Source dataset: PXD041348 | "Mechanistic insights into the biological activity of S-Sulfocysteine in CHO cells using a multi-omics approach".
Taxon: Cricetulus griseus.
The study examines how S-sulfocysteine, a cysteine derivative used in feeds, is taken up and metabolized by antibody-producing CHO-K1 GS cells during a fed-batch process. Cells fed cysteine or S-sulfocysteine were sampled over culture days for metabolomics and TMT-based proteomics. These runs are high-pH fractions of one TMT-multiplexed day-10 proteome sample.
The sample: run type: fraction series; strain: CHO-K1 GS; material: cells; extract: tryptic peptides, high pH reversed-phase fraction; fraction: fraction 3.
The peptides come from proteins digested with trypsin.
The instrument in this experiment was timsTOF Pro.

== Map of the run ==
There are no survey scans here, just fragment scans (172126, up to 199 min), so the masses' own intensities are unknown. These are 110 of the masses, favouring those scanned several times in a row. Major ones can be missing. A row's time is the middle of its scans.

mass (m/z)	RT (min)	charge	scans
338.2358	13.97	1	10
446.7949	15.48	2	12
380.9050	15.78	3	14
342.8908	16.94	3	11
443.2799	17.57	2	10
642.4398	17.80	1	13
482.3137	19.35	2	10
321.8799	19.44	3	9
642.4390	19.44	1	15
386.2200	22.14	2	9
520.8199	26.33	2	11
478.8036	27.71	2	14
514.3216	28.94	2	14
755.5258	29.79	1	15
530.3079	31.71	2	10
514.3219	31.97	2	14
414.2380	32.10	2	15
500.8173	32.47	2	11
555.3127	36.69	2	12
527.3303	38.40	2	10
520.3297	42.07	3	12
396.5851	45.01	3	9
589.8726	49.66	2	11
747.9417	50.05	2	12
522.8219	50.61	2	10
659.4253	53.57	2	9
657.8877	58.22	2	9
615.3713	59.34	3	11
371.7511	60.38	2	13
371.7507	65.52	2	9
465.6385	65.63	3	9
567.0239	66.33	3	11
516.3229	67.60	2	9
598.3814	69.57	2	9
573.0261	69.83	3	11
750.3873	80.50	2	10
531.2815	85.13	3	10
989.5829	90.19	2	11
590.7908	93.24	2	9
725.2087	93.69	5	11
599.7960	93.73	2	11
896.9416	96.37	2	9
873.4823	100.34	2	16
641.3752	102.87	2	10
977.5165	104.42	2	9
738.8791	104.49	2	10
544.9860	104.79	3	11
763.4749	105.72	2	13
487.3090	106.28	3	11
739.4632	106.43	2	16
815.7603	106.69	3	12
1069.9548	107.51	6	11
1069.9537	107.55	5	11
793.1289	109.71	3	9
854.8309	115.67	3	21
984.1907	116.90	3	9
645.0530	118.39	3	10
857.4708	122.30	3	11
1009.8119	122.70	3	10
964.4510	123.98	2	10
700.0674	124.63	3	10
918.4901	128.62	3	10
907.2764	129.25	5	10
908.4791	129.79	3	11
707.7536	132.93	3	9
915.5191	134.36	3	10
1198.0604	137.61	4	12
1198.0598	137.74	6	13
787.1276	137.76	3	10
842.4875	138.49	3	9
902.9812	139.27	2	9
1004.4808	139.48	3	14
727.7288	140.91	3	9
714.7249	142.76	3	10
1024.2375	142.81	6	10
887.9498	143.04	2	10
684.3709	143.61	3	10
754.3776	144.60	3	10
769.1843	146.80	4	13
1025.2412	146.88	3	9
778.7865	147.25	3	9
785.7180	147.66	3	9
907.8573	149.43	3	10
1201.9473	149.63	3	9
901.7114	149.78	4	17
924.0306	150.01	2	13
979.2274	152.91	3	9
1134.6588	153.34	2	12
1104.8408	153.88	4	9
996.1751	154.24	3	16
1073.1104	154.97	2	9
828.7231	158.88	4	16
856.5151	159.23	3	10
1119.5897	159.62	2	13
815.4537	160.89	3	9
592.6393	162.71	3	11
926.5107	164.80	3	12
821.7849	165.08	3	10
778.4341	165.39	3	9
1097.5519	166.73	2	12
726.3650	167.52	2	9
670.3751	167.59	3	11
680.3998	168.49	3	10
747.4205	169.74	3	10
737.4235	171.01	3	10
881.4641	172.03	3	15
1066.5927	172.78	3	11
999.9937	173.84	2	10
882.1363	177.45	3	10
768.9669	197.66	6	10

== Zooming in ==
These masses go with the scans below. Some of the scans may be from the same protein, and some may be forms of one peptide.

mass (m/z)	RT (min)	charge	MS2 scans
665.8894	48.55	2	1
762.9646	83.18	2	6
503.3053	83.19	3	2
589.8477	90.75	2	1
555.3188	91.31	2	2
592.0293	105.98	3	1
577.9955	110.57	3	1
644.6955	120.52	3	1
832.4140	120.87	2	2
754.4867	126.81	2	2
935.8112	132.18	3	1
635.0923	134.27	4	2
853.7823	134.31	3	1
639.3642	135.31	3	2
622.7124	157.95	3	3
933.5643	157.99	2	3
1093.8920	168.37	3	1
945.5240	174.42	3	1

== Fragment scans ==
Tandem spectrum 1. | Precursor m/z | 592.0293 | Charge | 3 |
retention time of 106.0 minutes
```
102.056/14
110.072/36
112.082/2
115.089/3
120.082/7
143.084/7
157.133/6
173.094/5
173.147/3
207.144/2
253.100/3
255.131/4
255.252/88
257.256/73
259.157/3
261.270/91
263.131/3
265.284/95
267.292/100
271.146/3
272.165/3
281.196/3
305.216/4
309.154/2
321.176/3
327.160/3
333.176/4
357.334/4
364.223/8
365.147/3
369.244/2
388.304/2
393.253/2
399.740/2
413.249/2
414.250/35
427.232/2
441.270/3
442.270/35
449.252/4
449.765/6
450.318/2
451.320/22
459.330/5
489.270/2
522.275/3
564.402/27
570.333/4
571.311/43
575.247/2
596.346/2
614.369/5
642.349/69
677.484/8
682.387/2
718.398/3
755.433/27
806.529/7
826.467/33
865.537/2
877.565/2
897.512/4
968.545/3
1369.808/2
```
Sequence: (+304.21)-HEALAAAELLK(+304.21) (99%)
Annotated peaks:
```
102.056/14 <imm. E>
110.072/36 <imm. H>
112.082/2 <?>
115.089/3 <?>
120.082/7 <?>
143.084/7 <?>
157.133/6 <?>
173.094/5 <?>
173.147/3 <?>
207.144/2 <?>
253.100/3 <?>
255.131/4 <?>
255.252/88 <?>
257.256/73 <?>
259.157/3 <?>
261.270/91 <?>
263.131/3 <?>
265.284/95 <?>
267.292/100 <?>
271.146/3 <?>
272.165/3 <?>
281.196/3 <?>
305.216/4 <?>
309.154/2 <?>
321.176/3 <?>
327.160/3 <?>
333.176/4 <?>
357.334/4 <?>
364.223/8 <?>
365.147/3 <?>
369.244/2 <?>
388.304/2 <?>
393.253/2 <?>
399.740/2 <?>
413.249/2 <?>
414.250/35 <?>
427.232/2 <?>
441.270/3 <?>
442.270/35 <b(1)>
449.252/4 <b(6)++>
449.765/6 <?>
450.318/2 <?>
451.320/22 <y(1)>
459.330/5 <?>
489.270/2 <?>
522.275/3 <?>
564.402/27 <y(2)>
570.333/4 <?>
571.311/43 <b(2)>
575.247/2 <?>
596.346/2 <?>
614.369/5 <?>
642.349/69 <b(3)>
677.484/8 <y(3)>
682.387/2 <?>
718.398/3 <?>
755.433/27 <b(4)>
806.529/7 <y(4)>
826.467/33 <b(5)>
865.537/2 <?>
877.565/2 <y(5)>
897.512/4 <b(6)>
968.545/3 <b(7)>
1369.808/2 <?>
```

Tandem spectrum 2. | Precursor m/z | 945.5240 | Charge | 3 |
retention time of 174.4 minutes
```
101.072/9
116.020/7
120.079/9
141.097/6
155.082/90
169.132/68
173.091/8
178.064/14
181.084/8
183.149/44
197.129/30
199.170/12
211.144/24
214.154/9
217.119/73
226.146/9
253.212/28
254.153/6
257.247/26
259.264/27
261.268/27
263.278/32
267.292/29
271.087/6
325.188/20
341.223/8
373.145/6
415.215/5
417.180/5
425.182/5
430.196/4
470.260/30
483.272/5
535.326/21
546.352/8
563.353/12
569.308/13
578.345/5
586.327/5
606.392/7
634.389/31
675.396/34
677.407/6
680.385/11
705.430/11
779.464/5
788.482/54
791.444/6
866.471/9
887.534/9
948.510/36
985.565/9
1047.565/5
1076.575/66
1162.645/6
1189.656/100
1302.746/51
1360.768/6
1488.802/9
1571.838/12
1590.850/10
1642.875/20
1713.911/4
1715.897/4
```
Sequence: (+304.21)-LQELC(+57.02)QILGETAAPVQPLVPGVPT (90%)
Annotated peaks:
```
101.072/9 <imm. Q>
116.020/7 <?>
120.079/9 <?>
141.097/6 <?>
155.082/90 <?>
169.132/68 <?>
173.091/8 <?>
178.064/14 <?>
181.084/8 <?>
183.149/44 <?>
197.129/30 <?>
199.170/12 <?>
211.144/24 <?>
214.154/9 <?>
217.119/73 <y(2)>
226.146/9 <?>
253.212/28 <?>
254.153/6 <?>
257.247/26 <?>
259.264/27 <?>
261.268/27 <?>
263.278/32 <?>
267.292/29 <?>
271.087/6 <?>
325.188/20 <internal-PVQ>
341.223/8 <?>
373.145/6 <?>
415.215/5 <?>
417.180/5 <?>
425.182/5 <?>
430.196/4 <?>
470.260/30 <y(5)>
483.272/5 <?>
535.326/21 <internal-PVQPL>
546.352/8 <b(2)>
563.353/12 <internal-PLVPGV>
569.308/13 <?>
578.345/5 <?>
586.327/5 <?>
606.392/7 <?>
634.389/31 <internal-PVQPLV>
675.396/34 <b(3)>
677.407/6 <?>
680.385/11 <?>
705.430/11 <?>
779.464/5 <y(8)>
788.482/54 <b(4)>
791.444/6 <?>
866.471/9 <?>
887.534/9 <?>
948.510/36 <b(5)>
985.565/9 <?>
1047.565/5 <?>
1076.575/66 <b(6)>
1162.645/6 <?>
1189.656/100 <b(7)>
1302.746/51 <b(8)>
1360.768/6 <?>
1488.802/9 <b(10)>
1571.838/12 <b(11)-H2O>
1590.850/10 <?>
1642.875/20 <b(12)-H2O>
1713.911/4 <b(13)-H2O>
1715.897/4 <?>
```

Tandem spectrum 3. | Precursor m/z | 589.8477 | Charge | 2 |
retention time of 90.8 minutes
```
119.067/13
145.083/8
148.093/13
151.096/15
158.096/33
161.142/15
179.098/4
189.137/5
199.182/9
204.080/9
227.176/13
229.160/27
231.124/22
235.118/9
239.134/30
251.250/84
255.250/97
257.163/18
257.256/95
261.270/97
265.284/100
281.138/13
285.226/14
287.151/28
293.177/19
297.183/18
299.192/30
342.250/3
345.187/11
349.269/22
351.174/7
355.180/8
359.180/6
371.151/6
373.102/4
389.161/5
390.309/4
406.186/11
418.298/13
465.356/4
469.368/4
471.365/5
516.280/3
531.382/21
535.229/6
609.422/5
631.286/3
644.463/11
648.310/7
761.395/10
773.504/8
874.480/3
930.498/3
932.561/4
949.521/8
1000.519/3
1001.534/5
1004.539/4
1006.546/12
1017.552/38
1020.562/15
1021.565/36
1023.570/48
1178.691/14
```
Sequence: (+304.21)-LILEC(+57.02)AR (40%); or (+304.21)-LLLEC(+57.02)AR (40%)
These differ only by I and L, which have the same mass.
Annotated peaks, taking the likeliest candidate:
```
119.067/13 <?>
145.083/8 <?>
148.093/13 <?>
151.096/15 <?>
158.096/33 <?>
161.142/15 <?>
179.098/4 <?>
189.137/5 <?>
199.182/9 <?>
204.080/9 <?>
227.176/13 <?>
229.160/27 <?>
231.124/22 <?>
235.118/9 <?>
239.134/30 <?>
251.250/84 <?>
255.250/97 <?>
257.163/18 <?>
257.256/95 <?>
261.270/97 <?>
265.284/100 <?>
281.138/13 <?>
285.226/14 <?>
287.151/28 <?>
293.177/19 <?>
297.183/18 <?>
299.192/30 <?>
342.250/3 <?>
345.187/11 <?>
349.269/22 <?>
351.174/7 <?>
355.180/8 <?>
359.180/6 <?>
371.151/6 <?>
373.102/4 <?>
389.161/5 <y(3)-NH3>
390.309/4 <?>
406.186/11 <y(3)>
418.298/13 <b(1)>
465.356/4 <?>
469.368/4 <?>
471.365/5 <?>
516.280/3 <?>
531.382/21 <b(2)>
535.229/6 <y(4)>
609.422/5 <?>
631.286/3 <y(5)-NH3>
644.463/11 <b(3)>
648.310/7 <y(5)>
761.395/10 <y(6)>
773.504/8 <b(4)>
874.480/3 <?>
930.498/3 <?>
932.561/4 <?>
949.521/8 <?>
1000.519/3 <?>
1001.534/5 <?>
1004.539/4 <?>
1006.546/12 <?>
1017.552/38 <?>
1020.562/15 <?>
1021.565/36 <?>
1023.570/48 <?>
1178.691/14 <parent>
```

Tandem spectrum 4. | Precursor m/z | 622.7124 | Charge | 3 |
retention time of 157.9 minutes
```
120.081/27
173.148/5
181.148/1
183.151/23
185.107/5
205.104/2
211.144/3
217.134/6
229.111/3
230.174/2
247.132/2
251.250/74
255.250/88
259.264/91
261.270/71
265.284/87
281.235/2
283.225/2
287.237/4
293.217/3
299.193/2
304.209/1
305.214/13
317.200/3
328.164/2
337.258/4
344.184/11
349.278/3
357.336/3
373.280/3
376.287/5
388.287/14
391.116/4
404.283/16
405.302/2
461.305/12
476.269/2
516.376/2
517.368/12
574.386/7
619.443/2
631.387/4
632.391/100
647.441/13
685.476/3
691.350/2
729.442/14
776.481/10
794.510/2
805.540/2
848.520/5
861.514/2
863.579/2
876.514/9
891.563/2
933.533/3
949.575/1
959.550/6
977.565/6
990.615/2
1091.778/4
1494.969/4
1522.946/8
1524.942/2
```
Sequence: (+304.21)-VLDPFTIK(+304.21)PLD (70%); or (+304.21)-VIDPFTIK(+304.21)PLD (25%)
These differ only by I and L, which have the same mass.
Annotated peaks, taking the likeliest candidate:
```
120.081/27 <imm. F>
173.148/5 <?>
181.148/1 <?>
183.151/23 <?>
185.107/5 <?>
205.104/2 <?>
211.144/3 <?>
217.134/6 <?>
229.111/3 <?>
230.174/2 <?>
247.132/2 <y(2)>
251.250/74 <?>
255.250/88 <?>
259.264/91 <?>
261.270/71 <?>
265.284/87 <?>
281.235/2 <?>
283.225/2 <?>
287.237/4 <?>
293.217/3 <?>
299.193/2 <?>
304.209/1 <?>
305.214/13 <cleaved tag>
317.200/3 <?>
328.164/2 <?>
337.258/4 <?>
344.184/11 <y(3)>
349.278/3 <?>
357.336/3 <?>
373.280/3 <?>
376.287/5 <a(1)>
388.287/14 <?>
391.116/4 <?>
404.283/16 <b(1)>
405.302/2 <?>
461.305/12 <?>
476.269/2 <?>
516.376/2 <?>
517.368/12 <b(2)>
574.386/7 <?>
619.443/2 <?>
631.387/4 <?>
632.391/100 <b(3)>
647.441/13 <internal-TIK(+304.21)>
685.476/3 <?>
691.350/2 <?>
729.442/14 <b(4)>
776.481/10 <y(4)>
794.510/2 <internal-FTIK(+304.21)>
805.540/2 <?>
848.520/5 <a(5)>
861.514/2 <?>
863.579/2 <?>
876.514/9 <b(5)>
891.563/2 <internal-PFTIK(+304.21)>
933.533/3 <?>
949.575/1 <?>
959.550/6 <b(6)-H2O>
977.565/6 <b(6)>
990.615/2 <y(6)>
1091.778/4 <?>
1494.969/4 <?>
1522.946/8 <b(8)>
1524.942/2 <?>
```

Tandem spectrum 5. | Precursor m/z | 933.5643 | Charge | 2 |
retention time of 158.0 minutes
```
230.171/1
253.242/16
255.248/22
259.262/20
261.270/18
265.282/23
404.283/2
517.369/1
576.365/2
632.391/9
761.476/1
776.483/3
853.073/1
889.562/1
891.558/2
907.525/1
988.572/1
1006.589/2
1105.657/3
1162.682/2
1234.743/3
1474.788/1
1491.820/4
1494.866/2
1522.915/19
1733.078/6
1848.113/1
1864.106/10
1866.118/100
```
Sequence: (+304.21)-VLDPFTIK(+304.21)PLD (65%); or (+304.21)-VIDPFTIK(+304.21)PLD (25%)
These differ only by I and L, which have the same mass.
Annotated peaks, taking the likeliest candidate:
```
230.171/1 <?>
253.242/16 <?>
255.248/22 <?>
259.262/20 <?>
261.270/18 <?>
265.282/23 <?>
404.283/2 <b(1)>
517.369/1 <b(2)>
576.365/2 <?>
632.391/9 <b(3)>
761.476/1 <?>
776.483/3 <y(4)>
853.073/1 <?>
889.562/1 <y(5)>
891.558/2 <?>
907.525/1 <?>
988.572/1 <?>
1006.589/2 <?>
1105.657/3 <?>
1162.682/2 <?>
1234.743/3 <y(8)>
1474.788/1 <?>
1491.820/4 <?>
1494.866/2 <?>
1522.915/19 <?>
1733.078/6 <b(10)>
1848.113/1 <?>
1864.106/10 <?>
1866.118/100 <parent>
```

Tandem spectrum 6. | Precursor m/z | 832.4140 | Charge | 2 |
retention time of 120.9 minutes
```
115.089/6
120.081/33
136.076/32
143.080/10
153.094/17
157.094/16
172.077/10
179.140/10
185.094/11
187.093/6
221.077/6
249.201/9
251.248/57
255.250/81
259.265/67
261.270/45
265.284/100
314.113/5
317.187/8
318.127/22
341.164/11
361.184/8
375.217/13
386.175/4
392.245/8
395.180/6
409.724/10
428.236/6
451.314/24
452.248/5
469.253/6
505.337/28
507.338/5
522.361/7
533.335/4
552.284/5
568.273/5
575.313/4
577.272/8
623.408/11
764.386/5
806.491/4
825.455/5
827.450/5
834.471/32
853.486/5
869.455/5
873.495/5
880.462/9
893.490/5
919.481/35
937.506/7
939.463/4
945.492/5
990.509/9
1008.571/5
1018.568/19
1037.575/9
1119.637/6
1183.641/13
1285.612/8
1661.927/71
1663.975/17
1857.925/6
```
Sequence: (+304.21)-SIPM(+15.99)STVFYPSD (95%)
Annotated peaks:
```
115.089/6 <?>
120.081/33 <imm. F>
136.076/32 <imm. Y>
143.080/10 <?>
153.094/17 <?>
157.094/16 <?>
172.077/10 <?>
179.140/10 <?>
185.094/11 <?>
187.093/6 <?>
221.077/6 <y(2)>
249.201/9 <?>
251.248/57 <?>
255.250/81 <?>
259.265/67 <?>
261.270/45 <?>
265.284/100 <?>
314.113/5 <?>
317.187/8 <?>
318.127/22 <y(3)>
341.164/11 <?>
361.184/8 <?>
375.217/13 <?>
386.175/4 <?>
392.245/8 <b(1)>
395.180/6 <?>
409.724/10 <?>
428.236/6 <?>
451.314/24 <?>
452.248/5 <?>
469.253/6 <?>
505.337/28 <b(2)>
507.338/5 <?>
522.361/7 <?>
533.335/4 <?>
552.284/5 <?>
568.273/5 <?>
575.313/4 <?>
577.272/8 <?>
623.408/11 <?>
764.386/5 <?>
806.491/4 <?>
825.455/5 <?>
827.450/5 <?>
834.471/32 <?>
853.486/5 <?>
869.455/5 <?>
873.495/5 <?>
880.462/9 <?>
893.490/5 <?>
919.481/35 <b(6)-H2O>
937.506/7 <b(6)>
939.463/4 <?>
945.492/5 <?>
990.509/9 <?>
1008.571/5 <?>
1018.568/19 <b(7)-H2O>
1037.575/9 <?>
1119.637/6 <b(8)-CH4SO>
1183.641/13 <b(8)>
1285.612/8 <?>
1661.927/71 <?>
1663.975/17 <?>
1857.925/6 <?>
```

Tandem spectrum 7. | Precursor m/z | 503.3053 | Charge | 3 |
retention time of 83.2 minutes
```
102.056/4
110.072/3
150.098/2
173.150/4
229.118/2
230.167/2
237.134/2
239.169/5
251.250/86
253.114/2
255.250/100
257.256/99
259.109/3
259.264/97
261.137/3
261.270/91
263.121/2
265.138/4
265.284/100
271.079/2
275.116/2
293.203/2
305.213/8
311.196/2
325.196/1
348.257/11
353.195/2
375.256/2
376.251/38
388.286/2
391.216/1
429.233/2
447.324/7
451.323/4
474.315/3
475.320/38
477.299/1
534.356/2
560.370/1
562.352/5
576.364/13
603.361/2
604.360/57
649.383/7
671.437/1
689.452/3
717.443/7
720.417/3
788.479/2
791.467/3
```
Sequence: (+304.21)-AVELAAN(-17.03)TK(+304.21) (75%)
Annotated peaks:
```
102.056/4 <imm. E>
110.072/3 <?>
150.098/2 <?>
173.150/4 <?>
229.118/2 <?>
230.167/2 <?>
237.134/2 <?>
239.169/5 <?>
251.250/86 <?>
253.114/2 <?>
255.250/100 <?>
257.256/99 <?>
259.109/3 <?>
259.264/97 <?>
261.137/3 <?>
261.270/91 <?>
263.121/2 <?>
265.138/4 <?>
265.284/100 <?>
271.079/2 <?>
275.116/2 <?>
293.203/2 <?>
305.213/8 <cleaved tag>
311.196/2 <?>
325.196/1 <y(3)++>
348.257/11 <a(1)>
353.195/2 <?>
375.256/2 <?>
376.251/38 <b(1)>
388.286/2 <?>
391.216/1 <?>
429.233/2 <?>
447.324/7 <a(2)>
451.323/4 <y(1)>
474.315/3 <?>
475.320/38 <b(2)>
477.299/1 <?>
534.356/2 <y(2)-H2O>
560.370/1 <?>
562.352/5 <?>
576.364/13 <a(3)>
603.361/2 <?>
604.360/57 <b(3)>
649.383/7 <y(3)>
671.437/1 <?>
689.452/3 <a(4)>
717.443/7 <b(4)>
720.417/3 <y(4)>
788.479/2 <b(5)>
791.467/3 <y(5)>
```

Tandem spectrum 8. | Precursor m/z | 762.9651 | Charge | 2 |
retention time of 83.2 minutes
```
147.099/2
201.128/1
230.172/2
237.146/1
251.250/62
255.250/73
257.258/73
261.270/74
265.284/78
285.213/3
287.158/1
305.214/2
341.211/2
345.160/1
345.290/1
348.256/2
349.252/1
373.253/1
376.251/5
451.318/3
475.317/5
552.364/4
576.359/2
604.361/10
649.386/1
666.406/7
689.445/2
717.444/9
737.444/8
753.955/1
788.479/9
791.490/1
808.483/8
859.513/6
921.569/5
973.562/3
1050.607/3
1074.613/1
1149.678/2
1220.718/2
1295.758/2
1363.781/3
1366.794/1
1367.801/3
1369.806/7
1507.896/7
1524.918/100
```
Sequence: (+304.21)-AVELAANTK(+304.21) (99%)
Annotated peaks:
```
147.099/2 <?>
201.128/1 <?>
230.172/2 <?>
237.146/1 <?>
251.250/62 <?>
255.250/73 <?>
257.258/73 <?>
261.270/74 <?>
265.284/78 <?>
285.213/3 <?>
287.158/1 <?>
305.214/2 <cleaved tag>
341.211/2 <?>
345.160/1 <?>
345.290/1 <?>
348.256/2 <a(1)>
349.252/1 <?>
373.253/1 <?>
376.251/5 <b(1)>
451.318/3 <y(1)>
475.317/5 <b(2)>
552.364/4 <y(2)>
576.359/2 <a(3)>
604.361/10 <b(3)>
649.386/1 <y(3)-NH3>
666.406/7 <y(3)>
689.445/2 <a(4)>
717.444/9 <b(4)>
737.444/8 <y(4)>
753.955/1 <parent-H2O++>
788.479/9 <b(5)>
791.490/1 <?>
808.483/8 <y(5)>
859.513/6 <b(6)>
921.569/5 <y(6)>
973.562/3 <b(7)>
1050.607/3 <y(7)>
1074.613/1 <b(8)>
1149.678/2 <y(8)>
1220.718/2 <?>
1295.758/2 <?>
1363.781/3 <?>
1366.794/1 <?>
1367.801/3 <?>
1369.806/7 <?>
1507.896/7 <?>
1524.918/100 <parent>
```

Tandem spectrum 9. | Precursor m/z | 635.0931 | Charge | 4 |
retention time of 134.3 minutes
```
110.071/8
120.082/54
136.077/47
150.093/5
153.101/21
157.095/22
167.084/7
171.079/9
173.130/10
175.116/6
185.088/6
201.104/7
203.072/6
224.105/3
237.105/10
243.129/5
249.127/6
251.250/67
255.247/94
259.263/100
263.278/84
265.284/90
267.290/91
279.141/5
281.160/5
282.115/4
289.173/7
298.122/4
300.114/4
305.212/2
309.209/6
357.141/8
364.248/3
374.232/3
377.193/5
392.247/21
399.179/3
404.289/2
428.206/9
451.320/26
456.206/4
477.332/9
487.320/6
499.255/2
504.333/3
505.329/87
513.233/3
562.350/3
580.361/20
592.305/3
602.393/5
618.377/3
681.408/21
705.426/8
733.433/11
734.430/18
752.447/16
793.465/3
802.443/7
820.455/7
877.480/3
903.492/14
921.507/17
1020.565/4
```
Sequence: (+304.21)-SIPMSTVFYPSDGVATEK(+304.21) (99%)
Annotated peaks:
```
110.071/8 <?>
120.082/54 <imm. F>
136.077/47 <imm. Y>
150.093/5 <?>
153.101/21 <?>
157.095/22 <?>
167.084/7 <?>
171.079/9 <?>
173.130/10 <?>
175.116/6 <?>
185.088/6 <?>
201.104/7 <?>
203.072/6 <?>
224.105/3 <?>
237.105/10 <?>
243.129/5 <?>
249.127/6 <?>
251.250/67 <?>
255.247/94 <?>
259.263/100 <?>
263.278/84 <?>
265.284/90 <?>
267.290/91 <?>
279.141/5 <?>
281.160/5 <?>
282.115/4 <?>
289.173/7 <?>
298.122/4 <?>
300.114/4 <?>
305.212/2 <cleaved tag>
309.209/6 <?>
357.141/8 <internal-PSDG>
364.248/3 <a(1)>
374.232/3 <?>
377.193/5 <?>
392.247/21 <b(1)>
399.179/3 <?>
404.289/2 <?>
428.206/9 <?>
451.320/26 <y(1)>
456.206/4 <internal-PSDGV>
477.332/9 <a(2)>
487.320/6 <b(2)-H2O>
499.255/2 <?>
504.333/3 <?>
505.329/87 <b(2)>
513.233/3 <?>
562.350/3 <y(2)-H2O>
580.361/20 <y(2)>
592.305/3 <?>
602.393/5 <b(3)>
618.377/3 <?>
681.408/21 <y(3)>
705.426/8 <a(4)>
733.433/11 <b(4)>
734.430/18 <y(4)-H2O>
752.447/16 <y(4)>
793.465/3 <?>
802.443/7 <b(5)-H2O>
820.455/7 <b(5)>
877.480/3 <?>
903.492/14 <b(6)-H2O>
921.507/17 <b(6)>
1020.565/4 <b(7)>
```

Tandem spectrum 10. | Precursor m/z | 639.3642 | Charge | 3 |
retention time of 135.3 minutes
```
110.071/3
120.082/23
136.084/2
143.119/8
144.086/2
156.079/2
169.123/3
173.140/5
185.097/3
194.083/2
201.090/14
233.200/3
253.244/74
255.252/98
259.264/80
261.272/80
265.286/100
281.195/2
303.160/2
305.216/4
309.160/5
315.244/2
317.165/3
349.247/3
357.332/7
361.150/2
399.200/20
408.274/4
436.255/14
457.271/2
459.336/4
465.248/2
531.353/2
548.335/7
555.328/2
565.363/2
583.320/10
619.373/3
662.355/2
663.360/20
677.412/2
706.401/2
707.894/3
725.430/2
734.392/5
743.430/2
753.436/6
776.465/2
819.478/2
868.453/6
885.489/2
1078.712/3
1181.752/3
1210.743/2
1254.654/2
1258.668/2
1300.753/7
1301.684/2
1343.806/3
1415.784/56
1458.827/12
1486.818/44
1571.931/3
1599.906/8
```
Sequence: (+304.21)-MFGIDK(+304.21)DAIVQA (99%)
Annotated peaks:
```
110.071/3 <?>
120.082/23 <imm. F>
136.084/2 <?>
143.119/8 <?>
144.086/2 <?>
156.079/2 <?>
169.123/3 <?>
173.140/5 <?>
185.097/3 <?>
194.083/2 <?>
201.090/14 <y(2)-NH3>
233.200/3 <?>
253.244/74 <?>
255.252/98 <?>
259.264/80 <?>
261.272/80 <?>
265.286/100 <?>
281.195/2 <?>
303.160/2 <?>
305.216/4 <cleaved tag>
309.160/5 <?>
315.244/2 <?>
317.165/3 <?>
349.247/3 <?>
357.332/7 <?>
361.150/2 <?>
399.200/20 <?>
408.274/4 <?>
436.255/14 <b(1)>
457.271/2 <?>
459.336/4 <?>
465.248/2 <?>
531.353/2 <?>
548.335/7 <?>
555.328/2 <a(2)>
565.363/2 <?>
583.320/10 <b(2)>
619.373/3 <internal-K(+304.21)DA>
662.355/2 <?>
663.360/20 <internal-DK(+304.21)D>
677.412/2 <?>
706.401/2 <?>
707.894/3 <?>
725.430/2 <a(4)>
734.392/5 <?>
743.430/2 <?>
753.436/6 <b(4)>
776.465/2 <?>
819.478/2 <?>
868.453/6 <b(5)>
885.489/2 <?>
1078.712/3 <?>
1181.752/3 <?>
1210.743/2 <?>
1254.654/2 <?>
1258.668/2 <?>
1300.753/7 <b(6)>
1301.684/2 <?>
1343.806/3 <?>
1415.784/56 <b(7)>
1458.827/12 <a(8)>
1486.818/44 <b(8)>
1571.931/3 <?>
1599.906/8 <b(9)>
```

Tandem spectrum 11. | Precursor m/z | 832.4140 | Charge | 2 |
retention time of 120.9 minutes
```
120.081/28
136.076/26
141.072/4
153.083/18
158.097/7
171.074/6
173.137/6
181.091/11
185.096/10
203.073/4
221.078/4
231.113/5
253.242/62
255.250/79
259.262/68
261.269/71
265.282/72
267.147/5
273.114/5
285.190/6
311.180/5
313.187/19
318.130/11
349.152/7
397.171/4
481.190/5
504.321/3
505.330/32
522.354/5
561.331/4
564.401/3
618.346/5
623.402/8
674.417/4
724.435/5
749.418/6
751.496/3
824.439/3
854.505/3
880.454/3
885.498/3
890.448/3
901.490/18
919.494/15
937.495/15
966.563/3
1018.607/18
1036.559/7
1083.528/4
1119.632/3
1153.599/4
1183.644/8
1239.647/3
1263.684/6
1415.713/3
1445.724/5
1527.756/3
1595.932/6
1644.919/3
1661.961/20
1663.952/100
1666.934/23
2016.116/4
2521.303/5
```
The same precursor as scan 6 and at about the same time. The peaks in common include scan 6's b(2), b(6), b(8), y(2) and y(3).
Sequence: (+304.21)-SIPM(+15.99)STVFYPSD (80%)
Annotated peaks:
```
120.081/28 <imm. F>
136.076/26 <imm. Y>
141.072/4 <?>
153.083/18 <?>
158.097/7 <?>
171.074/6 <?>
173.137/6 <?>
181.091/11 <?>
185.096/10 <?>
203.073/4 <?>
221.078/4 <y(2)>
231.113/5 <?>
253.242/62 <?>
255.250/79 <?>
259.262/68 <?>
261.269/71 <?>
265.282/72 <?>
267.147/5 <?>
273.114/5 <?>
285.190/6 <?>
311.180/5 <?>
313.187/19 <?>
318.130/11 <y(3)>
349.152/7 <?>
397.171/4 <?>
481.190/5 <y(4)>
504.321/3 <?>
505.330/32 <b(2)>
522.354/5 <?>
561.331/4 <?>
564.401/3 <?>
618.346/5 <?>
623.402/8 <?>
674.417/4 <?>
724.435/5 <?>
749.418/6 <b(4)>
751.496/3 <?>
824.439/3 <?>
854.505/3 <?>
880.454/3 <?>
885.498/3 <?>
890.448/3 <?>
901.490/18 <?>
919.494/15 <b(6)-H2O>
937.495/15 <b(6)>
966.563/3 <?>
1018.607/18 <?>
1036.559/7 <b(7)>
1083.528/4 <?>
1119.632/3 <b(8)-CH4SO>
1153.599/4 <?>
1183.644/8 <b(8)>
1239.647/3 <?>
1263.684/6 <?>
1415.713/3 <?>
1445.724/5 <?>
1527.756/3 <?>
1595.932/6 <?>
1644.919/3 <?>
1661.961/20 <?>
1663.952/100 <?>
1666.934/23 <?>
2016.116/4 <?>
2521.303/5 <?>
```

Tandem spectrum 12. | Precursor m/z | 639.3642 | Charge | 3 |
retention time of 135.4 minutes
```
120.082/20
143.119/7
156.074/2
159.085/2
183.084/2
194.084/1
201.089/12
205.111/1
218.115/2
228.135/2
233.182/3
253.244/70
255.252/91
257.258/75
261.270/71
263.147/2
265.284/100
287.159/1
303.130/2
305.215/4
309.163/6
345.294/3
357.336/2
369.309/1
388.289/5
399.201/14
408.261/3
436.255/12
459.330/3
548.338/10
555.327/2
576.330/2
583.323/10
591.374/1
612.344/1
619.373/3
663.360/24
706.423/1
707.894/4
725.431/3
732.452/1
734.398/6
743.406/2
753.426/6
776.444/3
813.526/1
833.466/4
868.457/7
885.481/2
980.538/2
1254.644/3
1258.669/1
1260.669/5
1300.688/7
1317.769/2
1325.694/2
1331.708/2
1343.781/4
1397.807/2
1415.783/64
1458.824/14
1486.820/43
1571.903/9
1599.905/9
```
Same precursor as scan 10 and at about the same time. The peaks in common include that scan's b(1), b(2), b(4), b(5), b(7), b(8) and b(9).
Sequence: (+304.21)-MFGIDK(+304.21)DAIVQA (99%)
Annotated peaks:
```
120.082/20 <imm. F>
143.119/7 <?>
156.074/2 <?>
159.085/2 <?>
183.084/2 <?>
194.084/1 <?>
201.089/12 <y(2)-NH3>
205.111/1 <?>
218.115/2 <y(2)>
228.135/2 <?>
233.182/3 <?>
253.244/70 <?>
255.252/91 <?>
257.258/75 <?>
261.270/71 <?>
263.147/2 <?>
265.284/100 <?>
287.159/1 <?>
303.130/2 <?>
305.215/4 <cleaved tag>
309.163/6 <?>
345.294/3 <?>
357.336/2 <?>
369.309/1 <?>
388.289/5 <?>
399.201/14 <?>
408.261/3 <a(1)>
436.255/12 <b(1)>
459.330/3 <?>
548.338/10 <?>
555.327/2 <a(2)>
576.330/2 <?>
583.323/10 <b(2)>
591.374/1 <?>
612.344/1 <a(3)>
619.373/3 <internal-K(+304.21)DA>
663.360/24 <internal-DK(+304.21)D>
706.423/1 <?>
707.894/4 <?>
725.431/3 <a(4)>
732.452/1 <internal-K(+304.21)DAI>
734.398/6 <internal-DK(+304.21)DA>
743.406/2 <?>
753.426/6 <b(4)>
776.444/3 <internal-IDK(+304.21)D>
813.526/1 <?>
833.466/4 <?>
868.457/7 <b(5)>
885.481/2 <?>
980.538/2 <?>
1254.644/3 <?>
1258.669/1 <?>
1260.669/5 <?>
1300.688/7 <?>
1317.769/2 <?>
1325.694/2 <?>
1331.708/2 <?>
1343.781/4 <?>
1397.807/2 <?>
1415.783/64 <b(7)>
1458.824/14 <a(8)>
1486.820/43 <b(8)>
1571.903/9 <a(9)>
1599.905/9 <b(9)>
```

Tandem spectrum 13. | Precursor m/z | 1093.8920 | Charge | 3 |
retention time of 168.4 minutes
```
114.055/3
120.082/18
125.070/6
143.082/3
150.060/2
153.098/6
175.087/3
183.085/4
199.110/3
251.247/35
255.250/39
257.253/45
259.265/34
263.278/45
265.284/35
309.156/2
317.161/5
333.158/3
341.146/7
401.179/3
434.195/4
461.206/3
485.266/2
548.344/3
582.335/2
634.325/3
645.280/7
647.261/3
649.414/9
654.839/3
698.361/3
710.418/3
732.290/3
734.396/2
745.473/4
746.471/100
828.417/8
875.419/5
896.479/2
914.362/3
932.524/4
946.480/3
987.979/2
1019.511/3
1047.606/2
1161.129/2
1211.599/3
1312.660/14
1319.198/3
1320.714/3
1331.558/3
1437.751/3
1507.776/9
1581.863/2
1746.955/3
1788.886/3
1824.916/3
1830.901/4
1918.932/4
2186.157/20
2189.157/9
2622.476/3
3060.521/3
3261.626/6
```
Sequence: (+42.01)-ASTGSQASDIDK(+304.21)IFGFFNDGEPPTK(+304.21) (90%)
Annotated peaks:
```
114.055/3 <b(1)>
120.082/18 <imm. F>
125.070/6 <?>
143.082/3 <?>
150.060/2 <?>
153.098/6 <?>
175.087/3 <?>
183.085/4 <?>
199.110/3 <?>
251.247/35 <?>
255.250/39 <?>
257.253/45 <?>
259.265/34 <?>
263.278/45 <?>
265.284/35 <?>
309.156/2 <?>
317.161/5 <?>
333.158/3 <?>
341.146/7 <b(4)-H2O>
401.179/3 <?>
434.195/4 <?>
461.206/3 <?>
485.266/2 <?>
548.344/3 <?>
582.335/2 <?>
634.325/3 <?>
645.280/7 <b(7)>
647.261/3 <?>
649.414/9 <y(3)>
654.839/3 <y(9)++>
698.361/3 <?>
710.418/3 <?>
732.290/3 <?>
734.396/2 <?>
745.473/4 <?>
746.471/100 <y(4)>
828.417/8 <?>
875.419/5 <?>
896.479/2 <?>
914.362/3 <?>
932.524/4 <y(6)>
946.480/3 <?>
987.979/2 <?>
1019.511/3 <?>
1047.606/2 <?>
1161.129/2 <?>
1211.599/3 <?>
1312.660/14 <?>
1319.198/3 <?>
1320.714/3 <?>
1331.558/3 <?>
1437.751/3 <y(10)-H2O>
1507.776/9 <b(12)>
1581.863/2 <?>
1746.955/3 <?>
1788.886/3 <?>
1824.916/3 <b(15)>
1830.901/4 <?>
1918.932/4 <?>
2186.157/20 <?>
2189.157/9 <?>
2622.476/3 <?>
3060.521/3 <?>
3261.626/6 <?>
```

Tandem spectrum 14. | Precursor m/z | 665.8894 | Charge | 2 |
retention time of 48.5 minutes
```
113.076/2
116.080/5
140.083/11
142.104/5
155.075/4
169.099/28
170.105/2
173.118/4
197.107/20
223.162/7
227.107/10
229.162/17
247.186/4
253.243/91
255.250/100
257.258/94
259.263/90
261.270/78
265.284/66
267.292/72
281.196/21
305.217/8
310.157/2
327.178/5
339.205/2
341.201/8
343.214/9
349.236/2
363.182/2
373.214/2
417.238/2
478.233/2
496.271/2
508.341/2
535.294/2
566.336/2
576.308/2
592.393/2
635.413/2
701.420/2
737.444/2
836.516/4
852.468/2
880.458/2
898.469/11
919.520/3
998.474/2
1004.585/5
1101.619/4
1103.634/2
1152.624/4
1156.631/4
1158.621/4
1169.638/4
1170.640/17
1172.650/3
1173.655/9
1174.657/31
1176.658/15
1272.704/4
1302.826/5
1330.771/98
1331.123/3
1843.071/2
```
Sequence: (+42.01)-AGRPAVAASGK(+304.21) (90%)
Annotated peaks:
```
113.076/2 <?>
116.080/5 <?>
140.083/11 <?>
142.104/5 <?>
155.075/4 <?>
169.099/28 <?>
170.105/2 <?>
173.118/4 <?>
197.107/20 <?>
223.162/7 <?>
227.107/10 <?>
229.162/17 <?>
247.186/4 <?>
253.243/91 <?>
255.250/100 <?>
257.258/94 <?>
259.263/90 <?>
261.270/78 <?>
265.284/66 <?>
267.292/72 <?>
281.196/21 <?>
305.217/8 <?>
310.157/2 <?>
327.178/5 <b(3)>
339.205/2 <?>
341.201/8 <?>
343.214/9 <?>
349.236/2 <?>
363.182/2 <?>
373.214/2 <?>
417.238/2 <?>
478.233/2 <b(5)-NH3>
496.271/2 <?>
508.341/2 <y(2)>
535.294/2 <?>
566.336/2 <?>
576.308/2 <?>
592.393/2 <?>
635.413/2 <?>
701.420/2 <?>
737.444/2 <y(5)>
836.516/4 <y(6)>
852.468/2 <a(10)>
880.458/2 <b(10)>
898.469/11 <?>
919.520/3 <?>
998.474/2 <?>
1004.585/5 <?>
1101.619/4 <?>
1103.634/2 <?>
1152.624/4 <?>
1156.631/4 <?>
1158.621/4 <?>
1169.638/4 <?>
1170.640/17 <?>
1172.650/3 <?>
1173.655/9 <?>
1174.657/31 <?>
1176.658/15 <?>
1272.704/4 <?>
1302.826/5 <?>
1330.771/98 <parent>
1331.123/3 <?>
1843.071/2 <?>
```

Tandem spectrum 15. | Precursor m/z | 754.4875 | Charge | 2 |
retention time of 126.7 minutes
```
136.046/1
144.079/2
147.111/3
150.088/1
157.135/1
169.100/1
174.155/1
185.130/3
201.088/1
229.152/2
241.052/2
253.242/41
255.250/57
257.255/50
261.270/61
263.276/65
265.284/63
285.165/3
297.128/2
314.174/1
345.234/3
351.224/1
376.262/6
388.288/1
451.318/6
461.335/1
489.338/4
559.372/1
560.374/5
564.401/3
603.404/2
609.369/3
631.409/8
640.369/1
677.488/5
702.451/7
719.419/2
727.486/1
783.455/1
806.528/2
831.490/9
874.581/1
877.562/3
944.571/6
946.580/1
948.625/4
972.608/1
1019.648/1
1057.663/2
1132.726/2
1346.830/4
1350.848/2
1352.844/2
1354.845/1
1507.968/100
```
Compared with scan 1, the neutral mass is about 266.11 Da lighter. The peaks in common include that scan's y(1), y(2), y(3), y(4) and y(5). Shifted by that mass: that scan's b(4) to 489.338 (b(2) here), b(5) to 560.374 (b(3) here), b(6) to 631.409 (b(4) here), b(7) to 702.451 (b(5) here).
Sequence: (+304.21)-ALAAAELLK(+304.21) (90%)
Annotated peaks:
```
136.046/1 <?>
144.079/2 <?>
147.111/3 <?>
150.088/1 <?>
157.135/1 <?>
169.100/1 <?>
174.155/1 <?>
185.130/3 <?>
201.088/1 <?>
229.152/2 <?>
241.052/2 <?>
253.242/41 <?>
255.250/57 <?>
257.255/50 <?>
261.270/61 <?>
263.276/65 <?>
265.284/63 <?>
285.165/3 <?>
297.128/2 <?>
314.174/1 <?>
345.234/3 <?>
351.224/1 <?>
376.262/6 <?>
388.288/1 <?>
451.318/6 <y(1)>
461.335/1 <a(2)>
489.338/4 <b(2)>
559.372/1 <?>
560.374/5 <b(3)>
564.401/3 <y(2)>
603.404/2 <?>
609.369/3 <?>
631.409/8 <b(4)>
640.369/1 <?>
677.488/5 <y(3)>
702.451/7 <b(5)>
719.419/2 <?>
727.486/1 <?>
783.455/1 <?>
806.528/2 <y(4)>
831.490/9 <b(6)>
874.581/1 <?>
877.562/3 <y(5)>
944.571/6 <b(7)>
946.580/1 <?>
948.625/4 <?>
972.608/1 <?>
1019.648/1 <y(7)>
1057.663/2 <b(8)>
1132.726/2 <y(8)>
1346.830/4 <?>
1350.848/2 <?>
1352.844/2 <?>
1354.845/1 <?>
1507.968/100 <parent>
```

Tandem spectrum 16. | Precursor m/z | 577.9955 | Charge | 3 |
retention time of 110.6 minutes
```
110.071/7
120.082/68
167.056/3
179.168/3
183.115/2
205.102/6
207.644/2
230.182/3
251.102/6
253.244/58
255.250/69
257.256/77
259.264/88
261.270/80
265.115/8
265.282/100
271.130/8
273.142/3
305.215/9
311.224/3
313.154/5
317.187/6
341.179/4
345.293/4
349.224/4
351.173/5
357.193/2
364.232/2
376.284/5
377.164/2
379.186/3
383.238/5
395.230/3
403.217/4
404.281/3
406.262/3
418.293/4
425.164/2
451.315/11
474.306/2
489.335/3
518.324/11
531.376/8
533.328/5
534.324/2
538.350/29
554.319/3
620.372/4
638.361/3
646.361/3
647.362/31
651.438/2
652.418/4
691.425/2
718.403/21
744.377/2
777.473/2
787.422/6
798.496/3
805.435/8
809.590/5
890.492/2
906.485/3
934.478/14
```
Sequence: (+304.21)-VNEASEFLSK(+304.21) (99%)
Annotated peaks:
```
110.071/7 <?>
120.082/68 <imm. F>
167.056/3 <?>
179.168/3 <?>
183.115/2 <?>
205.102/6 <?>
207.644/2 <?>
230.182/3 <?>
251.102/6 <?>
253.244/58 <?>
255.250/69 <?>
257.256/77 <?>
259.264/88 <?>
261.270/80 <?>
265.115/8 <?>
265.282/100 <?>
271.130/8 <?>
273.142/3 <?>
305.215/9 <cleaved tag>
311.224/3 <?>
313.154/5 <?>
317.187/6 <?>
341.179/4 <?>
345.293/4 <?>
349.224/4 <?>
351.173/5 <?>
357.193/2 <?>
364.232/2 <?>
376.284/5 <a(1)>
377.164/2 <?>
379.186/3 <?>
383.238/5 <?>
395.230/3 <?>
403.217/4 <?>
404.281/3 <b(1)>
406.262/3 <?>
418.293/4 <?>
425.164/2 <?>
451.315/11 <y(1)>
474.306/2 <?>
489.335/3 <?>
518.324/11 <b(2)>
531.376/8 <?>
533.328/5 <?>
534.324/2 <?>
538.350/29 <y(2)>
554.319/3 <?>
620.372/4 <?>
638.361/3 <?>
646.361/3 <?>
647.362/31 <b(3)>
651.438/2 <y(3)>
652.418/4 <?>
691.425/2 <?>
718.403/21 <b(4)>
744.377/2 <?>
777.473/2 <?>
787.422/6 <b(5)-H2O>
798.496/3 <y(4)>
805.435/8 <b(5)>
809.590/5 <?>
890.492/2 <?>
906.485/3 <a(6)>
934.478/14 <b(6)>
```

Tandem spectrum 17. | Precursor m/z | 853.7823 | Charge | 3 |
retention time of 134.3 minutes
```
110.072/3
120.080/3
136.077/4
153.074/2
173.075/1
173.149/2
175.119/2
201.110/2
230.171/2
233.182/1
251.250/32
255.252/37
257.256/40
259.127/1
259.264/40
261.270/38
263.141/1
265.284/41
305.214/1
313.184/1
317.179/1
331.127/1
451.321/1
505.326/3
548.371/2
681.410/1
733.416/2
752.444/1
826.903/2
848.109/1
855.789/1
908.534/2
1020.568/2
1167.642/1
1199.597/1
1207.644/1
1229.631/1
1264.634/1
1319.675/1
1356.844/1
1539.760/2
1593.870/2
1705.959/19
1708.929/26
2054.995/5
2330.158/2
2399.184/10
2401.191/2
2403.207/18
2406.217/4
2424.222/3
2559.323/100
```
Sequence: (+304.21)-SIPMSTVFYPSDGVATEK(+304.21) plus a sodium ion in place of a proton (+21.982 Da), site not determined (40%)
Annotated peaks:
```
110.072/3 <?>
120.080/3 <imm. F>
136.077/4 <imm. Y>
153.074/2 <?>
173.075/1 <?>
173.149/2 <?>
175.119/2 <?>
201.110/2 <?>
230.171/2 <?>
233.182/1 <?>
251.250/32 <?>
255.252/37 <?>
257.256/40 <?>
259.127/1 <?>
259.264/40 <?>
261.270/38 <?>
263.141/1 <?>
265.284/41 <?>
305.214/1 <cleaved tag>
313.184/1 <?>
317.179/1 <?>
331.127/1 <?>
451.321/1 <y(1)>
505.326/3 <b(2)>
548.371/2 <?>
681.410/1 <y(3)>
733.416/2 <b(4)>
752.444/1 <y(4)>
826.903/2 <?>
848.109/1 <parent-NH3+++>
855.789/1 <?>
908.534/2 <y(6)>
1020.568/2 <b(7)>
1167.642/1 <b(8)>
1199.597/1 <?>
1207.644/1 <?>
1229.631/1 <y(9)>
1264.634/1 <?>
1319.675/1 <?>
1356.844/1 <?>
1539.760/2 <y(11)>
1593.870/2 <?>
1705.959/19 <?>
1708.929/26 <?>
2054.995/5 <y(16)>
2330.158/2 <?>
2399.184/10 <?>
2401.191/2 <?>
2403.207/18 <?>
2406.217/4 <?>
2424.222/3 <?>
2559.323/100 <parent>
```

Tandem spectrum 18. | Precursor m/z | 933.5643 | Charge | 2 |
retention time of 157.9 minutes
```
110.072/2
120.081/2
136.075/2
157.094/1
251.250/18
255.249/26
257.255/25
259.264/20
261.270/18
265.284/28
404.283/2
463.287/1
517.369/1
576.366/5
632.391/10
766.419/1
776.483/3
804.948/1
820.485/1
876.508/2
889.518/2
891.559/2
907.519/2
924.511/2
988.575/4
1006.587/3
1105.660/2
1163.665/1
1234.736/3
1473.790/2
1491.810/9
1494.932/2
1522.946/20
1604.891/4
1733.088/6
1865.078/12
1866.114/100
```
Sequence: (+304.21)-VLDPFTIK(+304.21)PLD (65%); or (+304.21)-VIDPFTIK(+304.21)PLD (25%)
These differ only by I and L, which have the same mass.
Annotated peaks, taking the likeliest candidate:
```
110.072/2 <?>
120.081/2 <imm. F>
136.075/2 <?>
157.094/1 <?>
251.250/18 <?>
255.249/26 <?>
257.255/25 <?>
259.264/20 <?>
261.270/18 <?>
265.284/28 <?>
404.283/2 <b(1)>
463.287/1 <?>
517.369/1 <b(2)>
576.366/5 <?>
632.391/10 <b(3)>
766.419/1 <?>
776.483/3 <y(4)>
804.948/1 <?>
820.485/1 <?>
876.508/2 <b(5)>
889.518/2 <?>
891.559/2 <?>
907.519/2 <?>
924.511/2 <?>
988.575/4 <?>
1006.587/3 <?>
1105.660/2 <?>
1163.665/1 <?>
1234.736/3 <y(8)>
1473.790/2 <?>
1491.810/9 <?>
1494.932/2 <?>
1522.946/20 <b(8)>
1604.891/4 <?>
1733.088/6 <b(10)>
1865.078/12 <?>
1866.114/100 <parent>
```

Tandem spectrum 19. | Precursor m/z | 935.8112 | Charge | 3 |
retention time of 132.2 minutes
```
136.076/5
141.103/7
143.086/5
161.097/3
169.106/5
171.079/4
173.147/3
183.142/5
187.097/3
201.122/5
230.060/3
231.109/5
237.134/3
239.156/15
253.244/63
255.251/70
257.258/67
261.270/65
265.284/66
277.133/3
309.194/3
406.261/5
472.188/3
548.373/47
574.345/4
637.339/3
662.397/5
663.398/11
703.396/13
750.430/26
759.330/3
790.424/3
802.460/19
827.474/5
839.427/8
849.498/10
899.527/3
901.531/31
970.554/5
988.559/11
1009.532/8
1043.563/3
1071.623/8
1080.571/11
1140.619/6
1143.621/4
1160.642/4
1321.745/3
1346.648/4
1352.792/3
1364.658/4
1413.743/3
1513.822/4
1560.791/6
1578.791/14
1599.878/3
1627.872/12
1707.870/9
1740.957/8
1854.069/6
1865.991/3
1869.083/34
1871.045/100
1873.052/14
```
Sequence: (+304.21)-TPAEVVSTC(+57.02)DITFAC(+57.02)VSDPK(+304.21) (99%)
Annotated peaks:
```
136.076/5 <?>
141.103/7 <?>
143.086/5 <?>
161.097/3 <?>
169.106/5 <?>
171.079/4 <?>
173.147/3 <?>
183.142/5 <?>
187.097/3 <?>
201.122/5 <?>
230.060/3 <?>
231.109/5 <?>
237.134/3 <?>
239.156/15 <?>
253.244/63 <?>
255.251/70 <?>
257.258/67 <?>
261.270/65 <?>
265.284/66 <?>
277.133/3 <?>
309.194/3 <?>
406.261/5 <b(1)>
472.188/3 <?>
548.373/47 <y(2)>
574.345/4 <b(3)>
637.339/3 <?>
662.397/5 <?>
663.398/11 <y(3)>
703.396/13 <b(4)>
750.430/26 <y(4)>
759.330/3 <?>
790.424/3 <?>
802.460/19 <b(5)>
827.474/5 <?>
839.427/8 <?>
849.498/10 <y(5)>
899.527/3 <?>
901.531/31 <b(6)>
970.554/5 <b(7)-H2O>
988.559/11 <b(7)>
1009.532/8 <y(6)>
1043.563/3 <?>
1071.623/8 <?>
1080.571/11 <y(7)>
1140.619/6 <?>
1143.621/4 <?>
1160.642/4 <?>
1321.745/3 <?>
1346.648/4 <b(10)-H2O>
1352.792/3 <?>
1364.658/4 <b(10)>
1413.743/3 <?>
1513.822/4 <?>
1560.791/6 <b(12)-H2O>
1578.791/14 <b(12)>
1599.878/3 <?>
1627.872/12 <?>
1707.870/9 <b(13)-H2O>
1740.957/8 <?>
1854.069/6 <?>
1865.991/3 <?>
1869.083/34 <?>
1871.045/100 <?>
1873.052/14 <?>
```

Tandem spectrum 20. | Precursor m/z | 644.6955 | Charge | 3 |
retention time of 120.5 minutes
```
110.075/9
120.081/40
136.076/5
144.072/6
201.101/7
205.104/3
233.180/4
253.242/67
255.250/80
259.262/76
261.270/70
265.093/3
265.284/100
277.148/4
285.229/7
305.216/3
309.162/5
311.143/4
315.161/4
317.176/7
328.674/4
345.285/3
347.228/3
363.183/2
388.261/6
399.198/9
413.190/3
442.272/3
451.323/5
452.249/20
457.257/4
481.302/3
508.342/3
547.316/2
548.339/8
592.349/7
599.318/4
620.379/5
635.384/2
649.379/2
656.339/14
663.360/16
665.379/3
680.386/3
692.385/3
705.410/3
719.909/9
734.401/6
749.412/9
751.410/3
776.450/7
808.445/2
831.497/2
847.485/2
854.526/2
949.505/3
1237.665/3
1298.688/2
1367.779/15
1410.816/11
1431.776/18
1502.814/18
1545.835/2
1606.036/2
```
Against scan 10, this peptide measures about 15.99 Da heavier. Shifted by that mass: scan 10's b(1) to 452.249, b(2) to 599.318, b(7) to 1431.776, b(8) to 1502.814.
Sequence: (+304.21)-M(+15.99)FGIDK(+304.21)DAIVQA (60%)
Annotated peaks:
```
110.075/9 <?>
120.081/40 <imm. F>
136.076/5 <?>
144.072/6 <?>
201.101/7 <?>
205.104/3 <?>
233.180/4 <?>
253.242/67 <?>
255.250/80 <?>
259.262/76 <?>
261.270/70 <?>
265.093/3 <?>
265.284/100 <?>
277.148/4 <?>
285.229/7 <?>
305.216/3 <cleaved tag>
309.162/5 <?>
311.143/4 <?>
315.161/4 <?>
317.176/7 <?>
328.674/4 <?>
345.285/3 <?>
347.228/3 <?>
363.183/2 <?>
388.261/6 <?>
399.198/9 <?>
413.190/3 <?>
442.272/3 <?>
451.323/5 <?>
452.249/20 <b(1)>
457.257/4 <?>
481.302/3 <?>
508.342/3 <?>
547.316/2 <?>
548.339/8 <?>
592.349/7 <?>
599.318/4 <b(2)>
620.379/5 <?>
635.384/2 <?>
649.379/2 <?>
656.339/14 <b(3)>
663.360/16 <?>
665.379/3 <?>
680.386/3 <?>
692.385/3 <?>
705.410/3 <?>
719.909/9 <?>
734.401/6 <?>
749.412/9 <?>
751.410/3 <b(4)-H2O>
776.450/7 <?>
808.445/2 <b(9)++>
831.497/2 <?>
847.485/2 <?>
854.526/2 <?>
949.505/3 <?>
1237.665/3 <?>
1298.688/2 <?>
1367.779/15 <b(7)-CH4SO>
1410.816/11 <?>
1431.776/18 <b(7)>
1502.814/18 <b(8)>
1545.835/2 <?>
1606.036/2 <?>
```

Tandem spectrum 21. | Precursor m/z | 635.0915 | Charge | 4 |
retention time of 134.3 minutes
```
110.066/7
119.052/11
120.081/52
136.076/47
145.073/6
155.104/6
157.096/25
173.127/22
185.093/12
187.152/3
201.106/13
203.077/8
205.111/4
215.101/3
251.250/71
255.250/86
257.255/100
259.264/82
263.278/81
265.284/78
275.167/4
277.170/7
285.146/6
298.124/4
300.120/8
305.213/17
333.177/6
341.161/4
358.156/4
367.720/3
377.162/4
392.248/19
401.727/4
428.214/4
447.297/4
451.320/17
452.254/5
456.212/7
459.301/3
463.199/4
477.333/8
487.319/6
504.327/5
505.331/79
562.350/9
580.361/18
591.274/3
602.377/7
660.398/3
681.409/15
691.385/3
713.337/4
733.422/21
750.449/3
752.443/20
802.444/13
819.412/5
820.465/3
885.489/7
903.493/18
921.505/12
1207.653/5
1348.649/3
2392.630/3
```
Same precursor as scan 9 and at about the same time. The peaks in common include that scan's b(2), b(4), b(5), b(6), y(1), y(2), y(3) and y(4).
Sequence: (+304.21)-SIPMSTVFYPSDGVATEK(+304.21) (99%)
Annotated peaks:
```
110.066/7 <?>
119.052/11 <?>
120.081/52 <imm. F>
136.076/47 <imm. Y>
145.073/6 <?>
155.104/6 <?>
157.096/25 <?>
173.127/22 <?>
185.093/12 <?>
187.152/3 <?>
201.106/13 <?>
203.077/8 <?>
205.111/4 <?>
215.101/3 <?>
251.250/71 <?>
255.250/86 <?>
257.255/100 <?>
259.264/82 <?>
263.278/81 <?>
265.284/78 <?>
275.167/4 <?>
277.170/7 <?>
285.146/6 <?>
298.124/4 <?>
300.120/8 <internal-PSD>
305.213/17 <cleaved tag>
333.177/6 <?>
341.161/4 <?>
358.156/4 <?>
367.720/3 <y(4)-H2O++>
377.162/4 <?>
392.248/19 <b(1)>
401.727/4 <?>
428.214/4 <?>
447.297/4 <?>
451.320/17 <y(1)>
452.254/5 <?>
456.212/7 <internal-PSDGV>
459.301/3 <?>
463.199/4 <?>
477.333/8 <a(2)>
487.319/6 <b(2)-H2O>
504.327/5 <?>
505.331/79 <b(2)>
562.350/9 <y(2)-H2O>
580.361/18 <y(2)>
591.274/3 <?>
602.377/7 <b(3)>
660.398/3 <?>
681.409/15 <y(3)>
691.385/3 <?>
713.337/4 <?>
733.422/21 <b(4)>
750.449/3 <?>
752.443/20 <y(4)>
802.444/13 <b(5)-H2O>
819.412/5 <?>
820.465/3 <b(5)>
885.489/7 <?>
903.493/18 <b(6)-H2O>
921.505/12 <b(6)>
1207.653/5 <y(9)>
1348.649/3 <?>
2392.630/3 <?>
```

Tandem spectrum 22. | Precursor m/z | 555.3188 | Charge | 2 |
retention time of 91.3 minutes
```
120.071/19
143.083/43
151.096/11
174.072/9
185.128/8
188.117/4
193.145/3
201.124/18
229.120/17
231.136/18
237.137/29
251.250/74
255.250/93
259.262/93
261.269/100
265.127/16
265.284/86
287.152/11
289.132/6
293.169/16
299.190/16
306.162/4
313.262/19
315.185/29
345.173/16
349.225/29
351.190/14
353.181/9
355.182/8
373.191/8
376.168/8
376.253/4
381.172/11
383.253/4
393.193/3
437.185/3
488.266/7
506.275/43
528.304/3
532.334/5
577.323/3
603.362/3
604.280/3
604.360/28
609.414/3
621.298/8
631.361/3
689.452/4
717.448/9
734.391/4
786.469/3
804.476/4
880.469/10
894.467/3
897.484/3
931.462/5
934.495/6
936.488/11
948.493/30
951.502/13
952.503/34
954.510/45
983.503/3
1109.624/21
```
Sequence: (+304.21)-ALDLSMR (90%)
Annotated peaks:
```
120.071/19 <?>
143.083/43 <?>
151.096/11 <?>
174.072/9 <?>
185.128/8 <?>
188.117/4 <?>
193.145/3 <?>
201.124/18 <?>
229.120/17 <?>
231.136/18 <?>
237.137/29 <?>
251.250/74 <?>
255.250/93 <?>
259.262/93 <?>
261.269/100 <?>
265.127/16 <?>
265.284/86 <?>
287.152/11 <?>
289.132/6 <y(2)-NH3>
293.169/16 <?>
299.190/16 <?>
306.162/4 <y(2)>
313.262/19 <?>
315.185/29 <?>
345.173/16 <?>
349.225/29 <?>
351.190/14 <?>
353.181/9 <?>
355.182/8 <?>
373.191/8 <?>
376.168/8 <y(3)-NH3>
376.253/4 <b(1)>
381.172/11 <?>
383.253/4 <?>
393.193/3 <y(3)>
437.185/3 <?>
488.266/7 <y(4)-H2O>
506.275/43 <y(4)>
528.304/3 <?>
532.334/5 <?>
577.323/3 <?>
603.362/3 <?>
604.280/3 <y(5)-NH3>
604.360/28 <b(3)>
609.414/3 <?>
621.298/8 <y(5)>
631.361/3 <?>
689.452/4 <a(4)>
717.448/9 <b(4)>
734.391/4 <y(6)>
786.469/3 <b(5)-H2O>
804.476/4 <b(5)>
880.469/10 <?>
894.467/3 <?>
897.484/3 <?>
931.462/5 <?>
934.495/6 <?>
936.488/11 <?>
948.493/30 <?>
951.502/13 <?>
952.503/34 <?>
954.510/45 <?>
983.503/3 <?>
1109.624/21 <?>
```

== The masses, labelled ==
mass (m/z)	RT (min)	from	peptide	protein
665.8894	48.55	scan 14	(+42.01)-AGRPAVAASGK(+304.21)	Cytochrome b-c1 complex subunit 7 (A0A8C2MX17)
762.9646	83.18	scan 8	(+304.21)-AVELAANTK(+304.21)	Tkt
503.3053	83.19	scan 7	(+304.21)-AVELAAN(-17.03)TK(+304.21) (uncertain)	Tkt, if the peptide is right
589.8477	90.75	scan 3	(+304.21)-LILEC(+57.02)AR (I or L uncertain)	Tkt
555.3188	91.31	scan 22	(+304.21)-ALDLSMR	Cytochrome b-c1 complex subunit 7 (A0A8C2MX17)
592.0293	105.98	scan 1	(+304.21)-HEALAAAELLK(+304.21)	Tkt
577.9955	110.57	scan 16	(+304.21)-VNEASEFLSK(+304.21)	Parp4
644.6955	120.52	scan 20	(+304.21)-M(+15.99)FGIDK(+304.21)DAIVQA (uncertain)	Tkt, if the peptide is right
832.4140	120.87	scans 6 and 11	(+304.21)-SIPM(+15.99)STVFYPSD	Tkt
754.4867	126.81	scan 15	(+304.21)-ALAAAELLK(+304.21)	Tkt
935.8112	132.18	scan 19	(+304.21)-TPAEVVSTC(+57.02)DITFAC(+57.02)VSDPK(+304.21)	Glyr1
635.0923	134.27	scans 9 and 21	(+304.21)-SIPMSTVFYPSDGVATEK(+304.21)	Tkt
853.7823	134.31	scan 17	(+304.21)-SIPMSTVFYPSDGVATEK(+304.21), carrying a sodium ion in place of a proton (+21.982 Da) at an undetermined site (only a guess)	Tkt, if the peptide is right
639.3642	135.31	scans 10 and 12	(+304.21)-MFGIDK(+304.21)DAIVQA	Tkt
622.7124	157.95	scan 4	(+304.21)-VLDPFTIK(+304.21)PLD (I or L uncertain)	Tkt
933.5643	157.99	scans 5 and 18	(+304.21)-VLDPFTIK(+304.21)PLD (I or L uncertain)	Tkt
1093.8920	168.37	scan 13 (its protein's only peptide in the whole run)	(+42.01)-ASTGSQASDIDK(+304.21)IFGFFNDGEPPTK(+304.21)	Protein FAM118B (A0A061HWZ0) (rests on one peptide)
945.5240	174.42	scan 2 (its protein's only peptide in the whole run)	(+304.21)-LQELC(+57.02)QILGETAAPVQPLVPGVPT	Abcd1 (rests on one peptide)

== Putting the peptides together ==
- Scans 1, 3, 4, 5, 6, 8, 9, 10, 12, 15, 18 and 21: 8 peptides of Transketolase (Tkt, G3GUU5). These scans cover residues 439-465, 513-523, 531-541, 544-550 and 604-615 of its 623 residues. Scans 7, 11, 17 and 20 may belong here too.
- Scans 14 and 22: 2 peptides of Cytochrome b-c1 complex subunit 7 (LOC100762374, A0A8C2MX17). These scans cover residues 2-12 and 66-72 of its 111 residues.